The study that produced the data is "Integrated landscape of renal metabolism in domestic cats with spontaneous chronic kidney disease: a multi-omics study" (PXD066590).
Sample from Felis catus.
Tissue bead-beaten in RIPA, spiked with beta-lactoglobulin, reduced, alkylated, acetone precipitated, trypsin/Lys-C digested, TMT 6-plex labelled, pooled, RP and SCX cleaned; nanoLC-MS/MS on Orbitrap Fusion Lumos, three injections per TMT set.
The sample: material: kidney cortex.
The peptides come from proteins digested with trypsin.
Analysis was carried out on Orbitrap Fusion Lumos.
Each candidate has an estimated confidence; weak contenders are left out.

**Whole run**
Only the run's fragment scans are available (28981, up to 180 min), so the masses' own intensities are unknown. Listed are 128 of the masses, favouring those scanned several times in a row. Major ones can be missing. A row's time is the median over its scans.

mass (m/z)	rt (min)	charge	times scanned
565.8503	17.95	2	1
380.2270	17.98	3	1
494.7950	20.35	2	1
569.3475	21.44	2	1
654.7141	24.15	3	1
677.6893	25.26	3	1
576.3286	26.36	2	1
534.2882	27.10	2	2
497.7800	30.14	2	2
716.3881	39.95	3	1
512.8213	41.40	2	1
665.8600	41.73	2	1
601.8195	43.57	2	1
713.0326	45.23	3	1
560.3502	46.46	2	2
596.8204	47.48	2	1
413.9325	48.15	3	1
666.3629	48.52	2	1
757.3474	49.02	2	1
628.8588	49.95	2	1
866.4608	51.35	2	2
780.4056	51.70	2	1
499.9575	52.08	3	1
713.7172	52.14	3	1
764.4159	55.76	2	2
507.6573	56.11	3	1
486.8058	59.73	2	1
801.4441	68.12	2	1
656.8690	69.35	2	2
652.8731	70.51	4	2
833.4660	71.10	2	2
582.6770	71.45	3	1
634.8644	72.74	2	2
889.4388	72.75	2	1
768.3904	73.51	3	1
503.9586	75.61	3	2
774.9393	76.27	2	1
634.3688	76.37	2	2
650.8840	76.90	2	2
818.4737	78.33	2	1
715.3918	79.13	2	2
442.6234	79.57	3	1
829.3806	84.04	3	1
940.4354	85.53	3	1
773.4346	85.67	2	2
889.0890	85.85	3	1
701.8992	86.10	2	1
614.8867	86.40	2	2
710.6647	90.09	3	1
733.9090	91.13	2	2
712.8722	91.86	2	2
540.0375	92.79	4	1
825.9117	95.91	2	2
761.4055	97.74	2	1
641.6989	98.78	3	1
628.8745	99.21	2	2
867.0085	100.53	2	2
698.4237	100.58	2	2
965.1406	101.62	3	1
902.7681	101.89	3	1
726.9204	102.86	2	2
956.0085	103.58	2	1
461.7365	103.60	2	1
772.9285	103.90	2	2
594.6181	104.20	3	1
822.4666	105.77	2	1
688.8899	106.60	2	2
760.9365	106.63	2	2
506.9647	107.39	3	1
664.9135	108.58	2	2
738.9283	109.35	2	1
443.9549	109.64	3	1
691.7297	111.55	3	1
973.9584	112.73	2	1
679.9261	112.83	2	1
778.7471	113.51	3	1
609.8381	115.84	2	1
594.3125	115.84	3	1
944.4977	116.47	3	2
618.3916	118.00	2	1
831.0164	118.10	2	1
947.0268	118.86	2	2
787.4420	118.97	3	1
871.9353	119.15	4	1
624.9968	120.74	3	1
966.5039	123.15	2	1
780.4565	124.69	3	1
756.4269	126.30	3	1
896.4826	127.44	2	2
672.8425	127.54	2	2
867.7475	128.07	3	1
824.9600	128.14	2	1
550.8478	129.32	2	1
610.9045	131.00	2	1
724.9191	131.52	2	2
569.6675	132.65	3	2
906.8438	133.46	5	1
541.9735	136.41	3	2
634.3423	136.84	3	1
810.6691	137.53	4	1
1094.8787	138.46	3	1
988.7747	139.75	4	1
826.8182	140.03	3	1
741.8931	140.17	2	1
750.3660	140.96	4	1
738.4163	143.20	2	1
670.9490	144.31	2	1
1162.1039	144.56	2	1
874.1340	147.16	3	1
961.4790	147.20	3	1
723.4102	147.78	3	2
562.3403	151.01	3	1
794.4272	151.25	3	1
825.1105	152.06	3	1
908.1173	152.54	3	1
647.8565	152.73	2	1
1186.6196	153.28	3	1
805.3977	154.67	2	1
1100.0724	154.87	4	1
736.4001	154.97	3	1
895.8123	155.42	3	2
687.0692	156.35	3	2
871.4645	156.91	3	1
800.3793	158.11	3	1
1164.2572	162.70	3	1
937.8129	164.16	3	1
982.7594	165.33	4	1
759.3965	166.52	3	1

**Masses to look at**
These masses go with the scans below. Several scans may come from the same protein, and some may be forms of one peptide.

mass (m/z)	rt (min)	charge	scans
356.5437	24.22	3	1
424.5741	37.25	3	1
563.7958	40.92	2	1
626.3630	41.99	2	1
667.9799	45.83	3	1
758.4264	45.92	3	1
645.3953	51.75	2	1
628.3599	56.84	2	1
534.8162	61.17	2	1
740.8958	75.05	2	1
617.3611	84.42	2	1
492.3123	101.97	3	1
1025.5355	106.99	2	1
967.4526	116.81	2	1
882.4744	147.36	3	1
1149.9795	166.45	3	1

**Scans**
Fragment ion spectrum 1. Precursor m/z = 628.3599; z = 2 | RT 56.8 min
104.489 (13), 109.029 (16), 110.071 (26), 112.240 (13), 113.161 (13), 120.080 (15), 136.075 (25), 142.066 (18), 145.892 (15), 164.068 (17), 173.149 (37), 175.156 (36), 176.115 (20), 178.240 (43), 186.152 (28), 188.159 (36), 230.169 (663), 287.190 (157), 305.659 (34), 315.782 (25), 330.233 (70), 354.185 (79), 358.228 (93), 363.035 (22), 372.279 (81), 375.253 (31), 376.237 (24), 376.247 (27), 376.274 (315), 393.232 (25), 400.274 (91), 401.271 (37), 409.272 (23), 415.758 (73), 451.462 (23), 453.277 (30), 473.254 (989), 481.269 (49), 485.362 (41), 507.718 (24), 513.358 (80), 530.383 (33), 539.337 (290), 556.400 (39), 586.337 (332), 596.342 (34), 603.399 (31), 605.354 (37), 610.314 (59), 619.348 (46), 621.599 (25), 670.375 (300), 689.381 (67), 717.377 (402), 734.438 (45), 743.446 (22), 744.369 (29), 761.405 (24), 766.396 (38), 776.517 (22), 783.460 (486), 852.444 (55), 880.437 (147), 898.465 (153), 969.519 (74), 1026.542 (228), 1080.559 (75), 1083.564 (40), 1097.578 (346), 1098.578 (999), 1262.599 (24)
Putative peptide: [+229.1629]-GADIMYK[+229.1629], probability 0.99
Source protein: a variant or close relative of ADP/ATP translocase (SLC25A4, A0ABI7VVB8)
Interpreted peaks: 473.25: b3, 230.17: tag ion, 783.46: y4, 717.38: b5, 586.34: b4, 376.27: y1, 670.38: y3, 539.34: y2, 287.19: b1, 880.44: b6, 358.23: b2, 969.52: y6, 330.23: a2, 689.38: a5, 852.44: a6, 619.35: p-18^2+, 136.08: Imm-Y

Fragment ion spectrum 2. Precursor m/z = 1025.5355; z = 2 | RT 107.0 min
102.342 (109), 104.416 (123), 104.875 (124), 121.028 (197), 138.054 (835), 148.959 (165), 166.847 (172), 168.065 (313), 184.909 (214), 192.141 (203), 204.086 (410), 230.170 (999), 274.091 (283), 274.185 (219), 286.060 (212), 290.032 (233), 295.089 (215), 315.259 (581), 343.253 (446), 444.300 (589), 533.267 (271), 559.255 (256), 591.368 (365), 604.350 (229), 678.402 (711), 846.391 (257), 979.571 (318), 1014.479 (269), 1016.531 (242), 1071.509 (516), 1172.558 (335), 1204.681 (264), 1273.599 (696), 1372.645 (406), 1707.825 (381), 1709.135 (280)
Putative peptide: [+229.1629]-LTFSVTTGPAPSEEAGTR, probability 0.99
Source protein: Protein-glutamine gamma-glutamyltransferase 2 (TGM2, A0ABI7XZM1)
Interpreted peaks: 230.17: tag ion, 678.40: b4, 1273.60: y13, 444.30: b2, 315.26: a1, 1071.51: y11, 343.25: b1, 1372.65: y14, 1707.83: y17, 591.37: b3, 1172.56: y12, 979.57: b7, 533.27: y5, 1014.48: y10, 1204.68: b10, 846.39: y8, 1016.53: p-18^2+

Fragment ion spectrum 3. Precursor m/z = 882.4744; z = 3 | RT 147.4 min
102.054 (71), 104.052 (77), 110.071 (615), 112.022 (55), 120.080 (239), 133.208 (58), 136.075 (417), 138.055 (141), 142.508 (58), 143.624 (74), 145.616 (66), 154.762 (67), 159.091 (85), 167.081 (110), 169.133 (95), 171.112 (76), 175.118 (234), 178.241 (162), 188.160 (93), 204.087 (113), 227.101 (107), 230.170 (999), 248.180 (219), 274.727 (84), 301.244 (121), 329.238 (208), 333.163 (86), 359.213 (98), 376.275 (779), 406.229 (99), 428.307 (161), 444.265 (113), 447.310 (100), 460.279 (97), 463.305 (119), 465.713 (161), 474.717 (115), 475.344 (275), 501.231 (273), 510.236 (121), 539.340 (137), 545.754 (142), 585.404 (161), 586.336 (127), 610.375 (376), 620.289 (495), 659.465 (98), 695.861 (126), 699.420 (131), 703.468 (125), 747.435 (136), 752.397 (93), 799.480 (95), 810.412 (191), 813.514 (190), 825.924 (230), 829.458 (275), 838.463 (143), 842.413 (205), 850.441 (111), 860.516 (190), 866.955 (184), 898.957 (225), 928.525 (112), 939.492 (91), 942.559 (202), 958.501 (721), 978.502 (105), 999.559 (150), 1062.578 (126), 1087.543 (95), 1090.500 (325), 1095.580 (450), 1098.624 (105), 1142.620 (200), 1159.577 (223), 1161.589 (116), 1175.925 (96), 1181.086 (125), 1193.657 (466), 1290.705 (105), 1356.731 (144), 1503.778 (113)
Putative peptide: [+229.1629]-VVANSEEIAFYGGHEVELALLR, probability 0.99
Source protein: ATP binding cassette subfamily D member 1 (ABCD1, A0ABI7VXG5)
Interpreted peaks: 230.17: tag ion, 958.50: b7, 110.07: Imm-H, 1193.66: y11, 136.08: Imm-Y, 829.46: b6, 120.08: Imm-F, 175.12: y1, 329.24: b1, 942.56: y8, 1142.62: b9, 813.51: y7, 428.31: b2, 585.40: y5, 1356.73: y12, 301.24: a1, 1503.78: y13, 1087.54: b18^2+, 752.40: y13^2+, 102.05: Imm-E
Probable second peptide in the scan: [+229.1629]-VADALTQAVAHM[+15.9949]DDLPTAMSALSDLHAYK[+229.1629] (4+), giving 376.28: y1, 539.34: y2, 586.34: b4, 610.38: y3, 699.42: b5, 747.44: y4, 860.52: y5, 928.53: b7, 999.56: b8, 1062.58: y7, 1098.62: b9

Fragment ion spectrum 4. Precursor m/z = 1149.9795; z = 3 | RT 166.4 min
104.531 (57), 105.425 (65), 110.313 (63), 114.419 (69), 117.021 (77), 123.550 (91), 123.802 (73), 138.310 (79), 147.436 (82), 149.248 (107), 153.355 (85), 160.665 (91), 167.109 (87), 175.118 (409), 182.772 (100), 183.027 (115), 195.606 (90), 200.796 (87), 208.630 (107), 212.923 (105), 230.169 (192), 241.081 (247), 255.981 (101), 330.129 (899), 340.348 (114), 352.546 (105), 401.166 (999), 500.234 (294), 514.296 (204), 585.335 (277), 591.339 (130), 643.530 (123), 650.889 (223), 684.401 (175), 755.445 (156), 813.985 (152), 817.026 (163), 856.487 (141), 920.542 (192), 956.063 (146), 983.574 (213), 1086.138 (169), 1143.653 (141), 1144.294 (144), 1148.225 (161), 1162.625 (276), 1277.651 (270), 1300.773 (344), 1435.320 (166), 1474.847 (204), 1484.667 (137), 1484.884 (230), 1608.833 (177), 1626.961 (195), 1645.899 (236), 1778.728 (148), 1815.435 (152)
Putative peptide: [+42.0106]-TDAAVSFAK[+229.1629]DFLAGGVAAAISK[+229.1629]TAVAPIER, probability 0.99
Source protein: ADP/ATP translocase (SLC25A4, A0ABI7VVB8)
Interpreted peaks: 401.17: b4, 330.13: b3, 175.12: y1, 1300.77: y10, 500.23: b5, 585.34: y5, 1162.63: b9, 1277.65: b10, 241.08: b2-18, 1484.88: y12, 650.89: y10^2+, 514.30: y4, 1474.85: y25^2+, 1626.96: y14, 230.17: tag ion, 920.54: y17^2+, 1608.83: b13, 684.40: y6, 1086.14: y20^2+, 755.45: y7, 813.99: y14^2+, 956.06: y18^2+, 1144.29: p-17^3+, 856.49: y8, 1143.65: y21^2+

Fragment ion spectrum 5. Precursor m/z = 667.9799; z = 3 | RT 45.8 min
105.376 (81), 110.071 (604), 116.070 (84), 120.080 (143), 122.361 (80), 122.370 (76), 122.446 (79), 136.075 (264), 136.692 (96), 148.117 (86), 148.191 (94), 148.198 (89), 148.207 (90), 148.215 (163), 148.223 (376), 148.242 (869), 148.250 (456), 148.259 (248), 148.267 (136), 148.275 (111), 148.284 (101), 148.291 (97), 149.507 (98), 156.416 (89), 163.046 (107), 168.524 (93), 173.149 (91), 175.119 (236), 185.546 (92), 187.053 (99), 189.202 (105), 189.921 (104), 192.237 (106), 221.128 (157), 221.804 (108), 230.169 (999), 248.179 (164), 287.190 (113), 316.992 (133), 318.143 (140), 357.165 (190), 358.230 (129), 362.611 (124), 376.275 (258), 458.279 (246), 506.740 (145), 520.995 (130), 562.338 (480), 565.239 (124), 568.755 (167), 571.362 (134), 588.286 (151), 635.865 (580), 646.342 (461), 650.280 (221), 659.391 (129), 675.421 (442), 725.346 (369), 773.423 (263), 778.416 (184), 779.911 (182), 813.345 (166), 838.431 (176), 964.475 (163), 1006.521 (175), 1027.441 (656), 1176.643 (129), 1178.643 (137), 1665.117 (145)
Putative peptide: [+229.1629]-MC[+57.0215]EYVDHLHEHFR, probability 0.99
Source protein: L-fuconate dehydratase (ENOSF1, A0ABI7WES6)
Interpreted peaks: 230.17: tag ion, 1027.44: b6, 110.07: Imm-H, 725.35: y5, 136.08: Imm-Y, 175.12: y1, 650.28: b3, 838.43: y6, 813.35: b4, 588.29: y4, 120.08: Imm-F

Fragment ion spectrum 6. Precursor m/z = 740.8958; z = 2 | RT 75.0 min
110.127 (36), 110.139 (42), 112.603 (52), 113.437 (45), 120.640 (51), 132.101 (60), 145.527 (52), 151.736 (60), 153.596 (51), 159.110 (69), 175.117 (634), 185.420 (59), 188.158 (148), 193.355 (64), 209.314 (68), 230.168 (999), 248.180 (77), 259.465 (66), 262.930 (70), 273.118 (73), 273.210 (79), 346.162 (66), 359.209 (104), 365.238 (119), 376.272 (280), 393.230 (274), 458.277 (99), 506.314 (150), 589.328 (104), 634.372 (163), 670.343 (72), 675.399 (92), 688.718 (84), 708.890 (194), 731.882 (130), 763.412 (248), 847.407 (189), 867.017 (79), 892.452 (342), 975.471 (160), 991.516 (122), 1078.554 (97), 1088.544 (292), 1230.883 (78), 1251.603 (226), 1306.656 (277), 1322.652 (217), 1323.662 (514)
Putative peptide: [+229.1629]-YLQEEVSIDR, probability 0.99
Source protein: Septin-type G domain-containing protein (SEPTIN9, A0ABI8A2E8)
Interpreted peaks: 230.17: tag ion, 175.12: y1, 892.45: b5, 1088.54: y9, 1306.66: b9, 393.23: b1, 763.41: b4, 847.41: y7, 634.37: b3, 975.47: y8, 506.31: b2, 731.88: p-18^2+, 991.52: b6, 365.24: a1, 589.33: y5, 1078.55: b7, 273.12: y2-17

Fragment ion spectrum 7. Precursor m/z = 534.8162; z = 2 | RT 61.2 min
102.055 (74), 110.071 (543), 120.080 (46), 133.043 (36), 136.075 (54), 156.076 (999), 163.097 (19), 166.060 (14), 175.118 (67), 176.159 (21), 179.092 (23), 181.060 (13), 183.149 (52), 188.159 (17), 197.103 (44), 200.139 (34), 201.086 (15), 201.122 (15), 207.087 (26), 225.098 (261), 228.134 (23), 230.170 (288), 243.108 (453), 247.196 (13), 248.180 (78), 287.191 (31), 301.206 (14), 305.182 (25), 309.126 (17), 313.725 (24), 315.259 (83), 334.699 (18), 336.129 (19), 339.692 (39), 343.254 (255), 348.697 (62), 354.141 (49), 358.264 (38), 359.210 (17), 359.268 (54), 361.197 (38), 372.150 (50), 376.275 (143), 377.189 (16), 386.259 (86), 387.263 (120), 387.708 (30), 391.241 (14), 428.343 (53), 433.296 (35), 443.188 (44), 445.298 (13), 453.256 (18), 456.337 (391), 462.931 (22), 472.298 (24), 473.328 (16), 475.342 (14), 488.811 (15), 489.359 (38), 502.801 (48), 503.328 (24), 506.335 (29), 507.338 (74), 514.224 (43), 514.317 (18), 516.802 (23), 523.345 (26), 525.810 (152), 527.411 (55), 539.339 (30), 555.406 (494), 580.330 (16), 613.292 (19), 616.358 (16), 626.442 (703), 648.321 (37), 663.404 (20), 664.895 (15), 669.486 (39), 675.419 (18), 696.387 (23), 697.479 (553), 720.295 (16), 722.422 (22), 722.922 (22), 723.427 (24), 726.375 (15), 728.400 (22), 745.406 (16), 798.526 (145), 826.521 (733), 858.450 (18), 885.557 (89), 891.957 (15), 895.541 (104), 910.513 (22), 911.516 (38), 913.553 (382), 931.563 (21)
Putative peptide: [+229.1629]-LLVAAESH, probability 0.99
Source protein: LRRCT domain-containing protein (LRG1, A0ABI8ARC5)
Interpreted peaks: 156.08: y1, 826.52: b6, 626.44: b4, 697.48: b5, 110.07: Imm-H, 555.41: b3, 243.11: y2, 456.34: b2, 913.55: b7, 230.17: tag ion, 225.10: y2-18, 343.25: b1, 525.81: p-18^2+, 798.53: a6, 895.54: b7-18, 885.56: a7, 315.26: a1, 102.06: Imm-E, 527.41: a3, 428.34: a2, 372.15: y3, 354.14: y3-18, 443.19: y4, 514.22: y5, 669.49: a5, 613.29: y6, 201.09: internal AE, 726.38: y7

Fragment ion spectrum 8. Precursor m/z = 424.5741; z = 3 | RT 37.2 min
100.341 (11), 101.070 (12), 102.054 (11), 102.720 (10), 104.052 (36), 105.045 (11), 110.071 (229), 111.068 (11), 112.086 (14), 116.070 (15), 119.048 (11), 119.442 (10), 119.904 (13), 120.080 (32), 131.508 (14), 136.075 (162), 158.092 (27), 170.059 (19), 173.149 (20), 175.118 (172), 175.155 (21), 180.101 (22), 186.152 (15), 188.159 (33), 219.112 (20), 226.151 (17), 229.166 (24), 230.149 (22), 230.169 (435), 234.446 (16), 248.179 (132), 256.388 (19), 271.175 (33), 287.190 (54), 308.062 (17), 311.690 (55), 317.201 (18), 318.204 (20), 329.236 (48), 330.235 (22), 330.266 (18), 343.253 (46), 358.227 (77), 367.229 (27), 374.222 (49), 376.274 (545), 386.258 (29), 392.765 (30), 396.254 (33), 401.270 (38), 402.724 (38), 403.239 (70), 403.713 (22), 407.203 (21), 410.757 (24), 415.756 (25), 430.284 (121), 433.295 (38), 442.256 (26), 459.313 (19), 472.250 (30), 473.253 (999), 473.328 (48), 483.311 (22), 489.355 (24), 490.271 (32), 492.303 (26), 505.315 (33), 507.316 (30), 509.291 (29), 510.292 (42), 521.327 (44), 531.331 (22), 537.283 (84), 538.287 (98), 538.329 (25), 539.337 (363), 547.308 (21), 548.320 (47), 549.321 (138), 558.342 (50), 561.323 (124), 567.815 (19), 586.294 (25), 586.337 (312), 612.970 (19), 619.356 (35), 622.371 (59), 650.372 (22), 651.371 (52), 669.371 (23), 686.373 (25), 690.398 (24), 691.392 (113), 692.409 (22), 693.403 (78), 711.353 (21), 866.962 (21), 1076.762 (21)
Compared with scan 1, this peptide measures about 16.00 Da heavier. Recurring here: that scan's b1, b2, b3, b4, y1 and y2. Moved by the same mass: that scan's y3 to 686.37.
Putative peptide: [+229.1629]-GADIM[+15.9949]YK[+229.1629], probability 0.98
Source protein: a variant or close relative of ADP/ATP translocase (SLC25A4, A0ABI7VVB8)
Interpreted peaks: 473.25: b3, 376.27: y1, 230.17: tag ion, 539.34: y2, 586.34: b4, 136.08: Imm-Y, 358.23: b2, 403.24: p-64^3+, 622.37: y3-64, 287.19: b1, 558.34: a4, 521.33: y2-18, 104.05: Imm-M, 686.37: y3, 669.37: b5-64, 330.24: a2

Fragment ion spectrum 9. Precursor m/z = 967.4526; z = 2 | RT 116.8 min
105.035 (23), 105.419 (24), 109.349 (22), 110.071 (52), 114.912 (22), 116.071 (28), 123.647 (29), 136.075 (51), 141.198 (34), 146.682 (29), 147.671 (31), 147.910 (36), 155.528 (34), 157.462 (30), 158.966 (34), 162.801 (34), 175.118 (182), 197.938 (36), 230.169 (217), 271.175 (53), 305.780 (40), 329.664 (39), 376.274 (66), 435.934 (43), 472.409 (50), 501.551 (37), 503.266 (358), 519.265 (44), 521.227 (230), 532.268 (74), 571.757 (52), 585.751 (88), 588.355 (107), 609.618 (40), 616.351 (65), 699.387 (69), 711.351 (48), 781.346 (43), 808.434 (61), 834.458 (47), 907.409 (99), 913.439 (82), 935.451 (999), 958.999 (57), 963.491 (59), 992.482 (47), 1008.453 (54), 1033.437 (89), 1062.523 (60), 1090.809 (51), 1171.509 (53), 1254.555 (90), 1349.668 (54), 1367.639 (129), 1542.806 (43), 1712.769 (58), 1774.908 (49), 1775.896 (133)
Putative peptide: [+229.1629]-GTDIM[+15.9949]YTGTLDC[+57.0215]WR, probability 0.99
Source protein: ADP/ATP translocase (SLC25A4, A0ABI7VVB8)
Interpreted peaks: 935.45: p-64^2+, 503.27: b3, 521.23: y3, 230.17: tag ion, 175.12: y1, 1367.64: y11-64, 588.36: a4, 907.41: y7, 1254.56: y10-64, 699.39: b5-64, 616.35: b4, 963.49: b7-64, 1349.67: b11-64, 1008.45: y8, 1171.51: y9, 136.08: Imm-Y

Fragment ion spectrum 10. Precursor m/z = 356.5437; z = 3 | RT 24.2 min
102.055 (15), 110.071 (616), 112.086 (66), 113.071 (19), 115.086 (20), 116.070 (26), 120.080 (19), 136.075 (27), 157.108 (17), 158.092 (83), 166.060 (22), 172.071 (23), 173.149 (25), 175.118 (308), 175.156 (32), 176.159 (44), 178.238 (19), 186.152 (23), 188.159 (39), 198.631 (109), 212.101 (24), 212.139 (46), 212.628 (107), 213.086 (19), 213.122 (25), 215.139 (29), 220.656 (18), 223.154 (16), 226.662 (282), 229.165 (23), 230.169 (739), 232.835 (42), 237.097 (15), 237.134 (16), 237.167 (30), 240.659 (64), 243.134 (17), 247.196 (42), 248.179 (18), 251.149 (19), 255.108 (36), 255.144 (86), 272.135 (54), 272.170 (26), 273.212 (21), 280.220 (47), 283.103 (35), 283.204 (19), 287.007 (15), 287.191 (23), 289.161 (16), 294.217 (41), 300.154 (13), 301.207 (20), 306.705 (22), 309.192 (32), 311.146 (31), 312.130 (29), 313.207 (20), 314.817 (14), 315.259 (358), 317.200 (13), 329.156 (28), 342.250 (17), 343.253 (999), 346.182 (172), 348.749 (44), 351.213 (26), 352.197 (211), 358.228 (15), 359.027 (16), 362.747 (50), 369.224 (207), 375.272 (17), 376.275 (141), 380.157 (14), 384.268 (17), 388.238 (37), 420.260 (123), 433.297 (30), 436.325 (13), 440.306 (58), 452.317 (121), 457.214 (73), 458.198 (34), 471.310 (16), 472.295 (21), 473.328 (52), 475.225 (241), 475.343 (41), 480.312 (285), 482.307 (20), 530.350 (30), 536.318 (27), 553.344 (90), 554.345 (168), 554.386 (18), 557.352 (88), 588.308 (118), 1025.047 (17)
Putative peptide: [+229.1629]-LHLEGNR, probability 0.90
Source protein: LRRCT domain-containing protein (LRG1, A0ABI8ARC5)
Interpreted peaks: 343.25: b1, 230.17: tag ion, 110.07: Imm-H, 315.26: a1, 175.12: y1, 480.31: b2, 475.23: y4, 346.18: y3, 452.32: a2, 588.31: y5, 158.09: y1-17, 457.21: y4-18, 112.09: Imm-R-17, 240.66: b2^2+, 272.14: y2-17, 458.20: y4-17, 215.14: internal LE-28, 329.16: y3-17, 172.07: internal GN, 251.15: internal HL, 243.13: internal LE, 157.11: y1-18, 289.16: y2, 223.15: internal HL-28, 102.06: Imm-E, 300.15: internal LEG

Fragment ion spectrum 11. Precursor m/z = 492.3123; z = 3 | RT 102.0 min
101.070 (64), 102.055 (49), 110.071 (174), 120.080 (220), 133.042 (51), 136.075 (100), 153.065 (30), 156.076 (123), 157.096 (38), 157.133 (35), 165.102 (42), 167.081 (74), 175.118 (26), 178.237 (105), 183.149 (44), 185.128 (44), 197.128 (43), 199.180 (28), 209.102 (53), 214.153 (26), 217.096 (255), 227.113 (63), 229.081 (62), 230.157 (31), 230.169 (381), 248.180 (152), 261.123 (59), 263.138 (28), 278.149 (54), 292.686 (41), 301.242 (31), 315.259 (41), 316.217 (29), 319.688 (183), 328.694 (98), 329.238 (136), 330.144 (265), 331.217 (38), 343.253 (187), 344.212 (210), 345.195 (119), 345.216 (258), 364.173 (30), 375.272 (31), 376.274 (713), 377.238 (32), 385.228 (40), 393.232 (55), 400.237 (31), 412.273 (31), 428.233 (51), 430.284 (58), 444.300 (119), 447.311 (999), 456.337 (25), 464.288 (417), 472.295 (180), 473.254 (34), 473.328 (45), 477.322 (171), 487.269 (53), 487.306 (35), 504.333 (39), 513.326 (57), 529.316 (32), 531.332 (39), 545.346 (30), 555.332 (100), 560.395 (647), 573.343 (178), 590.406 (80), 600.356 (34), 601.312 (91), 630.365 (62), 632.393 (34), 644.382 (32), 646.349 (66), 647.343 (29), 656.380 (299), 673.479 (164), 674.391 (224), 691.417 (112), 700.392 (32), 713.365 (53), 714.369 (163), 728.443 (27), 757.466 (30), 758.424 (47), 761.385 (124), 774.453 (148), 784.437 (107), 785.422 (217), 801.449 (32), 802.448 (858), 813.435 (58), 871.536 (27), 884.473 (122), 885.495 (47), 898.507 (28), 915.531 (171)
Putative peptide: [+229.1629]-LETTQILAK[+229.1629], probability 0.99
Source protein: Short chain dehydrogenase/reductase family 39U member 1 (SDR39U1, A0ABI7Y8B1)
Interpreted peaks: 447.31: y2, 802.45: b5, 376.27: y1, 560.40: y3, 230.17: tag ion, 656.38: b4-18, 674.39: b4, 785.42: b5-17, 343.25: b1, 472.30: b2, 573.34: b3, 915.53: b6, 673.48: y4, 774.45: a5, 444.30: a2, 784.44: b5-18, 555.33: b3-18, 101.07: Imm-Q, 430.28: y2-17, 102.06: Imm-E, 185.13: internal LA, 315.26: a1, 157.13: internal LA-28, 545.35: a3, 898.51: b6-17

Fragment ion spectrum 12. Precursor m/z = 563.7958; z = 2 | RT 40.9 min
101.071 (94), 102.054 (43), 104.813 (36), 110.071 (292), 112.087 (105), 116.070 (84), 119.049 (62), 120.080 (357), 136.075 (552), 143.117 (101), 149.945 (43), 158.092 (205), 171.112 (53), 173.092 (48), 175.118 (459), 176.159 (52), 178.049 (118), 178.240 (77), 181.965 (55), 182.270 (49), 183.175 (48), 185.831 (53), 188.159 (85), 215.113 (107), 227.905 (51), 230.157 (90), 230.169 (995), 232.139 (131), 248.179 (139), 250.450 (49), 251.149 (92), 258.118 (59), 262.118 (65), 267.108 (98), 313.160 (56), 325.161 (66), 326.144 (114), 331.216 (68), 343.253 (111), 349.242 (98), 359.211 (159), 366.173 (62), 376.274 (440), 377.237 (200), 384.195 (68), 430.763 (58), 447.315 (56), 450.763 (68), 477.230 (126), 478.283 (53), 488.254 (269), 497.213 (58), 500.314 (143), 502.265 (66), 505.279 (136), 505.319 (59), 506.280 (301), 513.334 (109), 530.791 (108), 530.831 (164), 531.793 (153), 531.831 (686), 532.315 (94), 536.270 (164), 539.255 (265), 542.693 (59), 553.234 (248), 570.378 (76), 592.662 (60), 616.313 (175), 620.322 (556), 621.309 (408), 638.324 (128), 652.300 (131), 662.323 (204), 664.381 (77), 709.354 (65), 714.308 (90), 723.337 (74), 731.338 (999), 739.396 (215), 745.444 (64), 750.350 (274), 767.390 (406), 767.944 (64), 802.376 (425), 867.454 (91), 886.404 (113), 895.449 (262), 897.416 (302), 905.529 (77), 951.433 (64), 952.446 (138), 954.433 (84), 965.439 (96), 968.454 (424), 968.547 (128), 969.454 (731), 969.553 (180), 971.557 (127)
Putative peptide: [+229.1629]-FEGGFQGR, probability 0.99
Source protein: Protein farnesyltransferase subunit beta (FNTB, A0ABI8ABN8)
Interpreted peaks: 230.17: tag ion, 620.32: b4, 175.12: y1, 621.31: y6, 767.39: b5, 120.08: Imm-F, 506.28: b2, 750.35: y7, 895.45: b6, 739.40: a5, 158.09: y1-17, 377.24: b1, 232.14: y2, 215.11: y2-17, 112.09: Imm-R-17, 349.24: a1, 101.07: Imm-Q, 867.45: a6, 262.12: internal GGF, 478.28: a2, 102.05: Imm-E

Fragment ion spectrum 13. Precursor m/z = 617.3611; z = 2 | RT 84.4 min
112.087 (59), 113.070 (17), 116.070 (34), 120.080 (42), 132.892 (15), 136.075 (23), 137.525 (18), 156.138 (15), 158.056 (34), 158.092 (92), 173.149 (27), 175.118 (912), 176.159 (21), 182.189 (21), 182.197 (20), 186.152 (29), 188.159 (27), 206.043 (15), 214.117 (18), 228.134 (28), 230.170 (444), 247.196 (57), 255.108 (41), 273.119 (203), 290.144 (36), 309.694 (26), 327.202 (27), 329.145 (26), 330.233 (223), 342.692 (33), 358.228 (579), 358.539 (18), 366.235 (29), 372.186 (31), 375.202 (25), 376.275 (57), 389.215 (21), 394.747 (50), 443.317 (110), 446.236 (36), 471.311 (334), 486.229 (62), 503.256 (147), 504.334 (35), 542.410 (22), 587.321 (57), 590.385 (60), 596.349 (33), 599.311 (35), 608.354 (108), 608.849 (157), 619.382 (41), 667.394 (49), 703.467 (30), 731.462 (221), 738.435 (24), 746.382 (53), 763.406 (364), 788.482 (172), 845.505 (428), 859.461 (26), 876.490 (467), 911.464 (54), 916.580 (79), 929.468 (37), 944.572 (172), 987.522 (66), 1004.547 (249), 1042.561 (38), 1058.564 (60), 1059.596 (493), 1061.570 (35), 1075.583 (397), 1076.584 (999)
Putative peptide: [+229.1629]-QIFLGGVDR, probability 0.99
Source protein: a variant or close relative of ADP/ATP translocase (SLC25A4, A0ABI7VVB8)
Interpreted peaks: 175.12: y1, 358.23: b1, 1059.60: b8, 876.49: y8, 230.17: tag ion, 845.51: b6, 763.41: y7, 471.31: b2, 330.23: a1, 731.46: b4, 273.12: y2-17, 788.48: b5, 944.57: b7, 608.85: p-17^2+, 503.26: y5, 443.32: a2, 608.35: p-18^2+, 158.09: y1-17, 916.58: a7, 486.23: y5-17, 590.39: a3, 112.09: Imm-R-17, 746.38: y7-17, 120.08: Imm-F, 446.24: y4, 290.14: y2, 599.31: y6-17, 372.19: y3-17, 703.47: a4, 228.13: internal LGG, 327.20: internal LGGV, 329.15: internal GGVD, 859.46: y8-17, 375.20: internal FLGG, 389.22: y3, 214.12: internal GGV

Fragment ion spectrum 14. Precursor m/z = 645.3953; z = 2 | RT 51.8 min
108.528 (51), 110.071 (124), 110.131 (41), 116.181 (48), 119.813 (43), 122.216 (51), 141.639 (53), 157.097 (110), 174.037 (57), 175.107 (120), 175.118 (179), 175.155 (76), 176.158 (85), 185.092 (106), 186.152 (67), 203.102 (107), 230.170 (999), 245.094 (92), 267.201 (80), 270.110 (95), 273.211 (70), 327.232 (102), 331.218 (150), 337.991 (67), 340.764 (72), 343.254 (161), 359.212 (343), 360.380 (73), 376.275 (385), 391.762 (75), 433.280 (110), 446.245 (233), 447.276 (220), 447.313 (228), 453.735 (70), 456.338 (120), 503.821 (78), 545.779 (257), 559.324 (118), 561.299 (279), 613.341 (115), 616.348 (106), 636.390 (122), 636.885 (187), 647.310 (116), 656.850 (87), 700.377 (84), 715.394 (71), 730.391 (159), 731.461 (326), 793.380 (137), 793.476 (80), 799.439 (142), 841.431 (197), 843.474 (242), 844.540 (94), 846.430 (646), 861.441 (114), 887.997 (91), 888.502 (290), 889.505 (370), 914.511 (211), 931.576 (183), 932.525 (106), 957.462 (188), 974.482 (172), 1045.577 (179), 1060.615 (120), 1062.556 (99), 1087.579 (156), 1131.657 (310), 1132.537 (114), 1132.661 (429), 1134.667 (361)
Putative peptide: [+229.1629]-ESIGNLAK[+229.1629], probability 0.99
Source protein: Nidogen 1 (NID1, A0ABI7YTU5)
Interpreted peaks: 230.17: tag ion, 376.28: y1, 359.21: b1, 731.46: y5, 843.47: b6, 446.25: b2, 447.31: y2, 914.51: b7, 636.89: p-17^2+, 931.58: y7, 730.39: b5, 331.22: a1, 636.39: p-18^2+, 559.32: b3, 616.35: b4, 844.54: y6

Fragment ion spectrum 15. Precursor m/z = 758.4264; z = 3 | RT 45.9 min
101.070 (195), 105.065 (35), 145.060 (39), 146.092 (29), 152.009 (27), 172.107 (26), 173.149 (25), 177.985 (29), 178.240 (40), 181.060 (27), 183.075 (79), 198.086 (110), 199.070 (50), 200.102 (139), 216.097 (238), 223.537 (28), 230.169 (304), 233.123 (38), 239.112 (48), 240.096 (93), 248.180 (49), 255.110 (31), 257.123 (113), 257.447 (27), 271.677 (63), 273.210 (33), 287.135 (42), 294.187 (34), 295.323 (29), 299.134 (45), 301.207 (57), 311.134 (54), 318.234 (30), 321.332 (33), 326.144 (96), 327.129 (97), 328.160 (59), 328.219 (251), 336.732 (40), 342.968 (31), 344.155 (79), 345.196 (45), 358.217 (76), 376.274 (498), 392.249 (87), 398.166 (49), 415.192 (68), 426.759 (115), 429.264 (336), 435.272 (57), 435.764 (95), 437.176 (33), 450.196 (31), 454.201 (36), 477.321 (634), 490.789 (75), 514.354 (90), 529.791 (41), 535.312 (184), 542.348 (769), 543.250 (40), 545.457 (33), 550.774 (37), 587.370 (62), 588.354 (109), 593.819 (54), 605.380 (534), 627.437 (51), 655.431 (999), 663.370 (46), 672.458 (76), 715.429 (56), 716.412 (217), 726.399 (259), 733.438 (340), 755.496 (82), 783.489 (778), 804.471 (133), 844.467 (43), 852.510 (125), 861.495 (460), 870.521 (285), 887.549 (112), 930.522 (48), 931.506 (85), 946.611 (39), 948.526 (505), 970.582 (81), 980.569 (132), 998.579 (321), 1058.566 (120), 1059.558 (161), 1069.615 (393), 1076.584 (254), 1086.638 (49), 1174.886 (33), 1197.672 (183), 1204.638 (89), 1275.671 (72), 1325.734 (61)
Putative peptide: [+229.1629]-AQLLQSQAQQSGAQQTK[+229.1629], probability 0.99
Source protein: Septin 11 (SEPTIN11, A0ABI8A0Q8)
Interpreted peaks: 655.43: b4, 783.49: b5, 542.35: b3, 477.32: y2, 605.38: y3, 948.53: y7, 376.27: y1, 861.50: y6, 1069.62: b8, 733.44: y4, 429.26: b2, 998.58: b7, 230.17: tag ion, 870.52: b6, 1076.58: y8, 216.10: internal QS, 716.41: y4-17, 101.07: Imm-Q, 1197.67: b9, 1059.56: y8-17, 200.10: internal QA, 804.47: y5, 980.57: b7-18, 852.51: b6-18, 1058.57: y8-18, 257.12: internal QQ, 198.09: internal QS-18, 588.35: y3-17, 326.14: internal QSQ-18, 514.35: a3, 1204.64: y9, 931.51: y7-17, 755.50: a5, 970.58: a7, 344.16: internal QSQ, 358.22: y4-18^2+, 1275.67: y10, 415.19: internal QSQA, 587.37: y3-18, 1325.73: b10, 328.16: internal QAQ, 301.21: b1, 715.43: y4-18, 593.82: y9-18^2+, 627.44: a4, 930.52: y7-18, 844.47: y6-17, 287.14: internal SQA, 529.79: y8-18^2+, 145.06: internal SG, 294.19: y3-18^2+, 273.21: a1, 172.11: internal QA-28

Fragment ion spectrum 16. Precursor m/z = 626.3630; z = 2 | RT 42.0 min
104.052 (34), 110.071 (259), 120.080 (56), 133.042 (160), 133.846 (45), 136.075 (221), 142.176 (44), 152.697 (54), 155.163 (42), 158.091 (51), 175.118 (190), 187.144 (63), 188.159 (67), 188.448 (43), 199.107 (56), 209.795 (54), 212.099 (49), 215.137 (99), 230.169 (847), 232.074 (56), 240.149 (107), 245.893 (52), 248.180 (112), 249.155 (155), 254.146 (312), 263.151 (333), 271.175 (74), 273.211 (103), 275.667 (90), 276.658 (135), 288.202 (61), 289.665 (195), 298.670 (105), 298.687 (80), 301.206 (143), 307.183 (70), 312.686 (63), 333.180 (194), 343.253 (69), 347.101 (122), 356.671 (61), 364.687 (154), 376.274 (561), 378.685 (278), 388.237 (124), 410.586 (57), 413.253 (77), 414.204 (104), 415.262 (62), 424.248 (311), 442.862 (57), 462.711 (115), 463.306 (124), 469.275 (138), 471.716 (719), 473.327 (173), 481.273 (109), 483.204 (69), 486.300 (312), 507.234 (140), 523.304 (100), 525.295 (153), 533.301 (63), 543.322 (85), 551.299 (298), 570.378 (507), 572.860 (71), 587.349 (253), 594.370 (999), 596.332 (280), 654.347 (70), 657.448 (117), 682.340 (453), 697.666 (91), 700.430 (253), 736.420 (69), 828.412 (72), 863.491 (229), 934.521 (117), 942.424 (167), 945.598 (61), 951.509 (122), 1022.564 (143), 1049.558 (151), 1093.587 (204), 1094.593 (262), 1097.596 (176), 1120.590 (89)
Putative peptide: [+229.1629]-ASYMPPK[+229.1629], probability 0.95
Source protein: L-fuconate dehydratase (ENOSF1, A0ABI7WES6)
Interpreted peaks: 230.17: tag ion, 376.27: y1, 570.38: y3, 682.34: b4, 551.30: b3, 136.08: Imm-Y, 473.33: y2, 301.21: b1, 388.24: b2, 951.51: y6, 273.21: a1, 523.30: a3, 654.35: a4, 104.05: Imm-M

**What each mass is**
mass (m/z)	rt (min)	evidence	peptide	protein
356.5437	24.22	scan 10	[+229.1629]-LHLEGNR	LRG1
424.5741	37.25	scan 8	[+229.1629]-GADIM[+15.9949]YK[+229.1629]	a variant or close relative of SLC25A4
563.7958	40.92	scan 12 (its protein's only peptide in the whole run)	[+229.1629]-FEGGFQGR	FNTB (rests on one peptide)
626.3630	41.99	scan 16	[+229.1629]-ASYMPPK[+229.1629]	ENOSF1
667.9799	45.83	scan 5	[+229.1629]-MC[+57.0215]EYVDHLHEHFR	ENOSF1
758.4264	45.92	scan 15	[+229.1629]-AQLLQSQAQQSGAQQTK[+229.1629]	SEPTIN11
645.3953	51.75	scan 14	[+229.1629]-ESIGNLAK[+229.1629]	NID1
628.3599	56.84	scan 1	[+229.1629]-GADIMYK[+229.1629]	a variant or close relative of SLC25A4
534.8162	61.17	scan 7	[+229.1629]-LLVAAESH	LRG1
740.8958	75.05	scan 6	[+229.1629]-YLQEEVSIDR	SEPTIN9
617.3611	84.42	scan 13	[+229.1629]-QIFLGGVDR	a variant or close relative of SLC25A4
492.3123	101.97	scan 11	[+229.1629]-LETTQILAK[+229.1629]	SDR39U1
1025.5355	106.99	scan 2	[+229.1629]-LTFSVTTGPAPSEEAGTR	TGM2
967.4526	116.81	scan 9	[+229.1629]-GTDIM[+15.9949]YTGTLDC[+57.0215]WR	SLC25A4
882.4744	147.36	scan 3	[+229.1629]-VVANSEEIAFYGGHEVELALLR	ABCD1
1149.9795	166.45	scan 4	[+42.0106]-TDAAVSFAK[+229.1629]DFLAGGVAAAISK[+229.1629]TAVAPIER	SLC25A4

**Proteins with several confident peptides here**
- Scans 1, 4, 8, 9 and 13: 4 peptides of ADP/ATP translocase (SLC25A4, A0ABI7VVB8) or of its close relatives.
- Scans 5 and 16: 2 peptides of L-fuconate dehydratase (ENOSF1, A0ABI7WES6). These scans cover residues 384-396 and 404-410 of its 443 residues.
- Scans 7 and 10: 2 peptides of LRRCT domain-containing protein (LRG1, A0ABI8ARC5). These scans cover residues 291-297 and 413-420 of its 420 residues.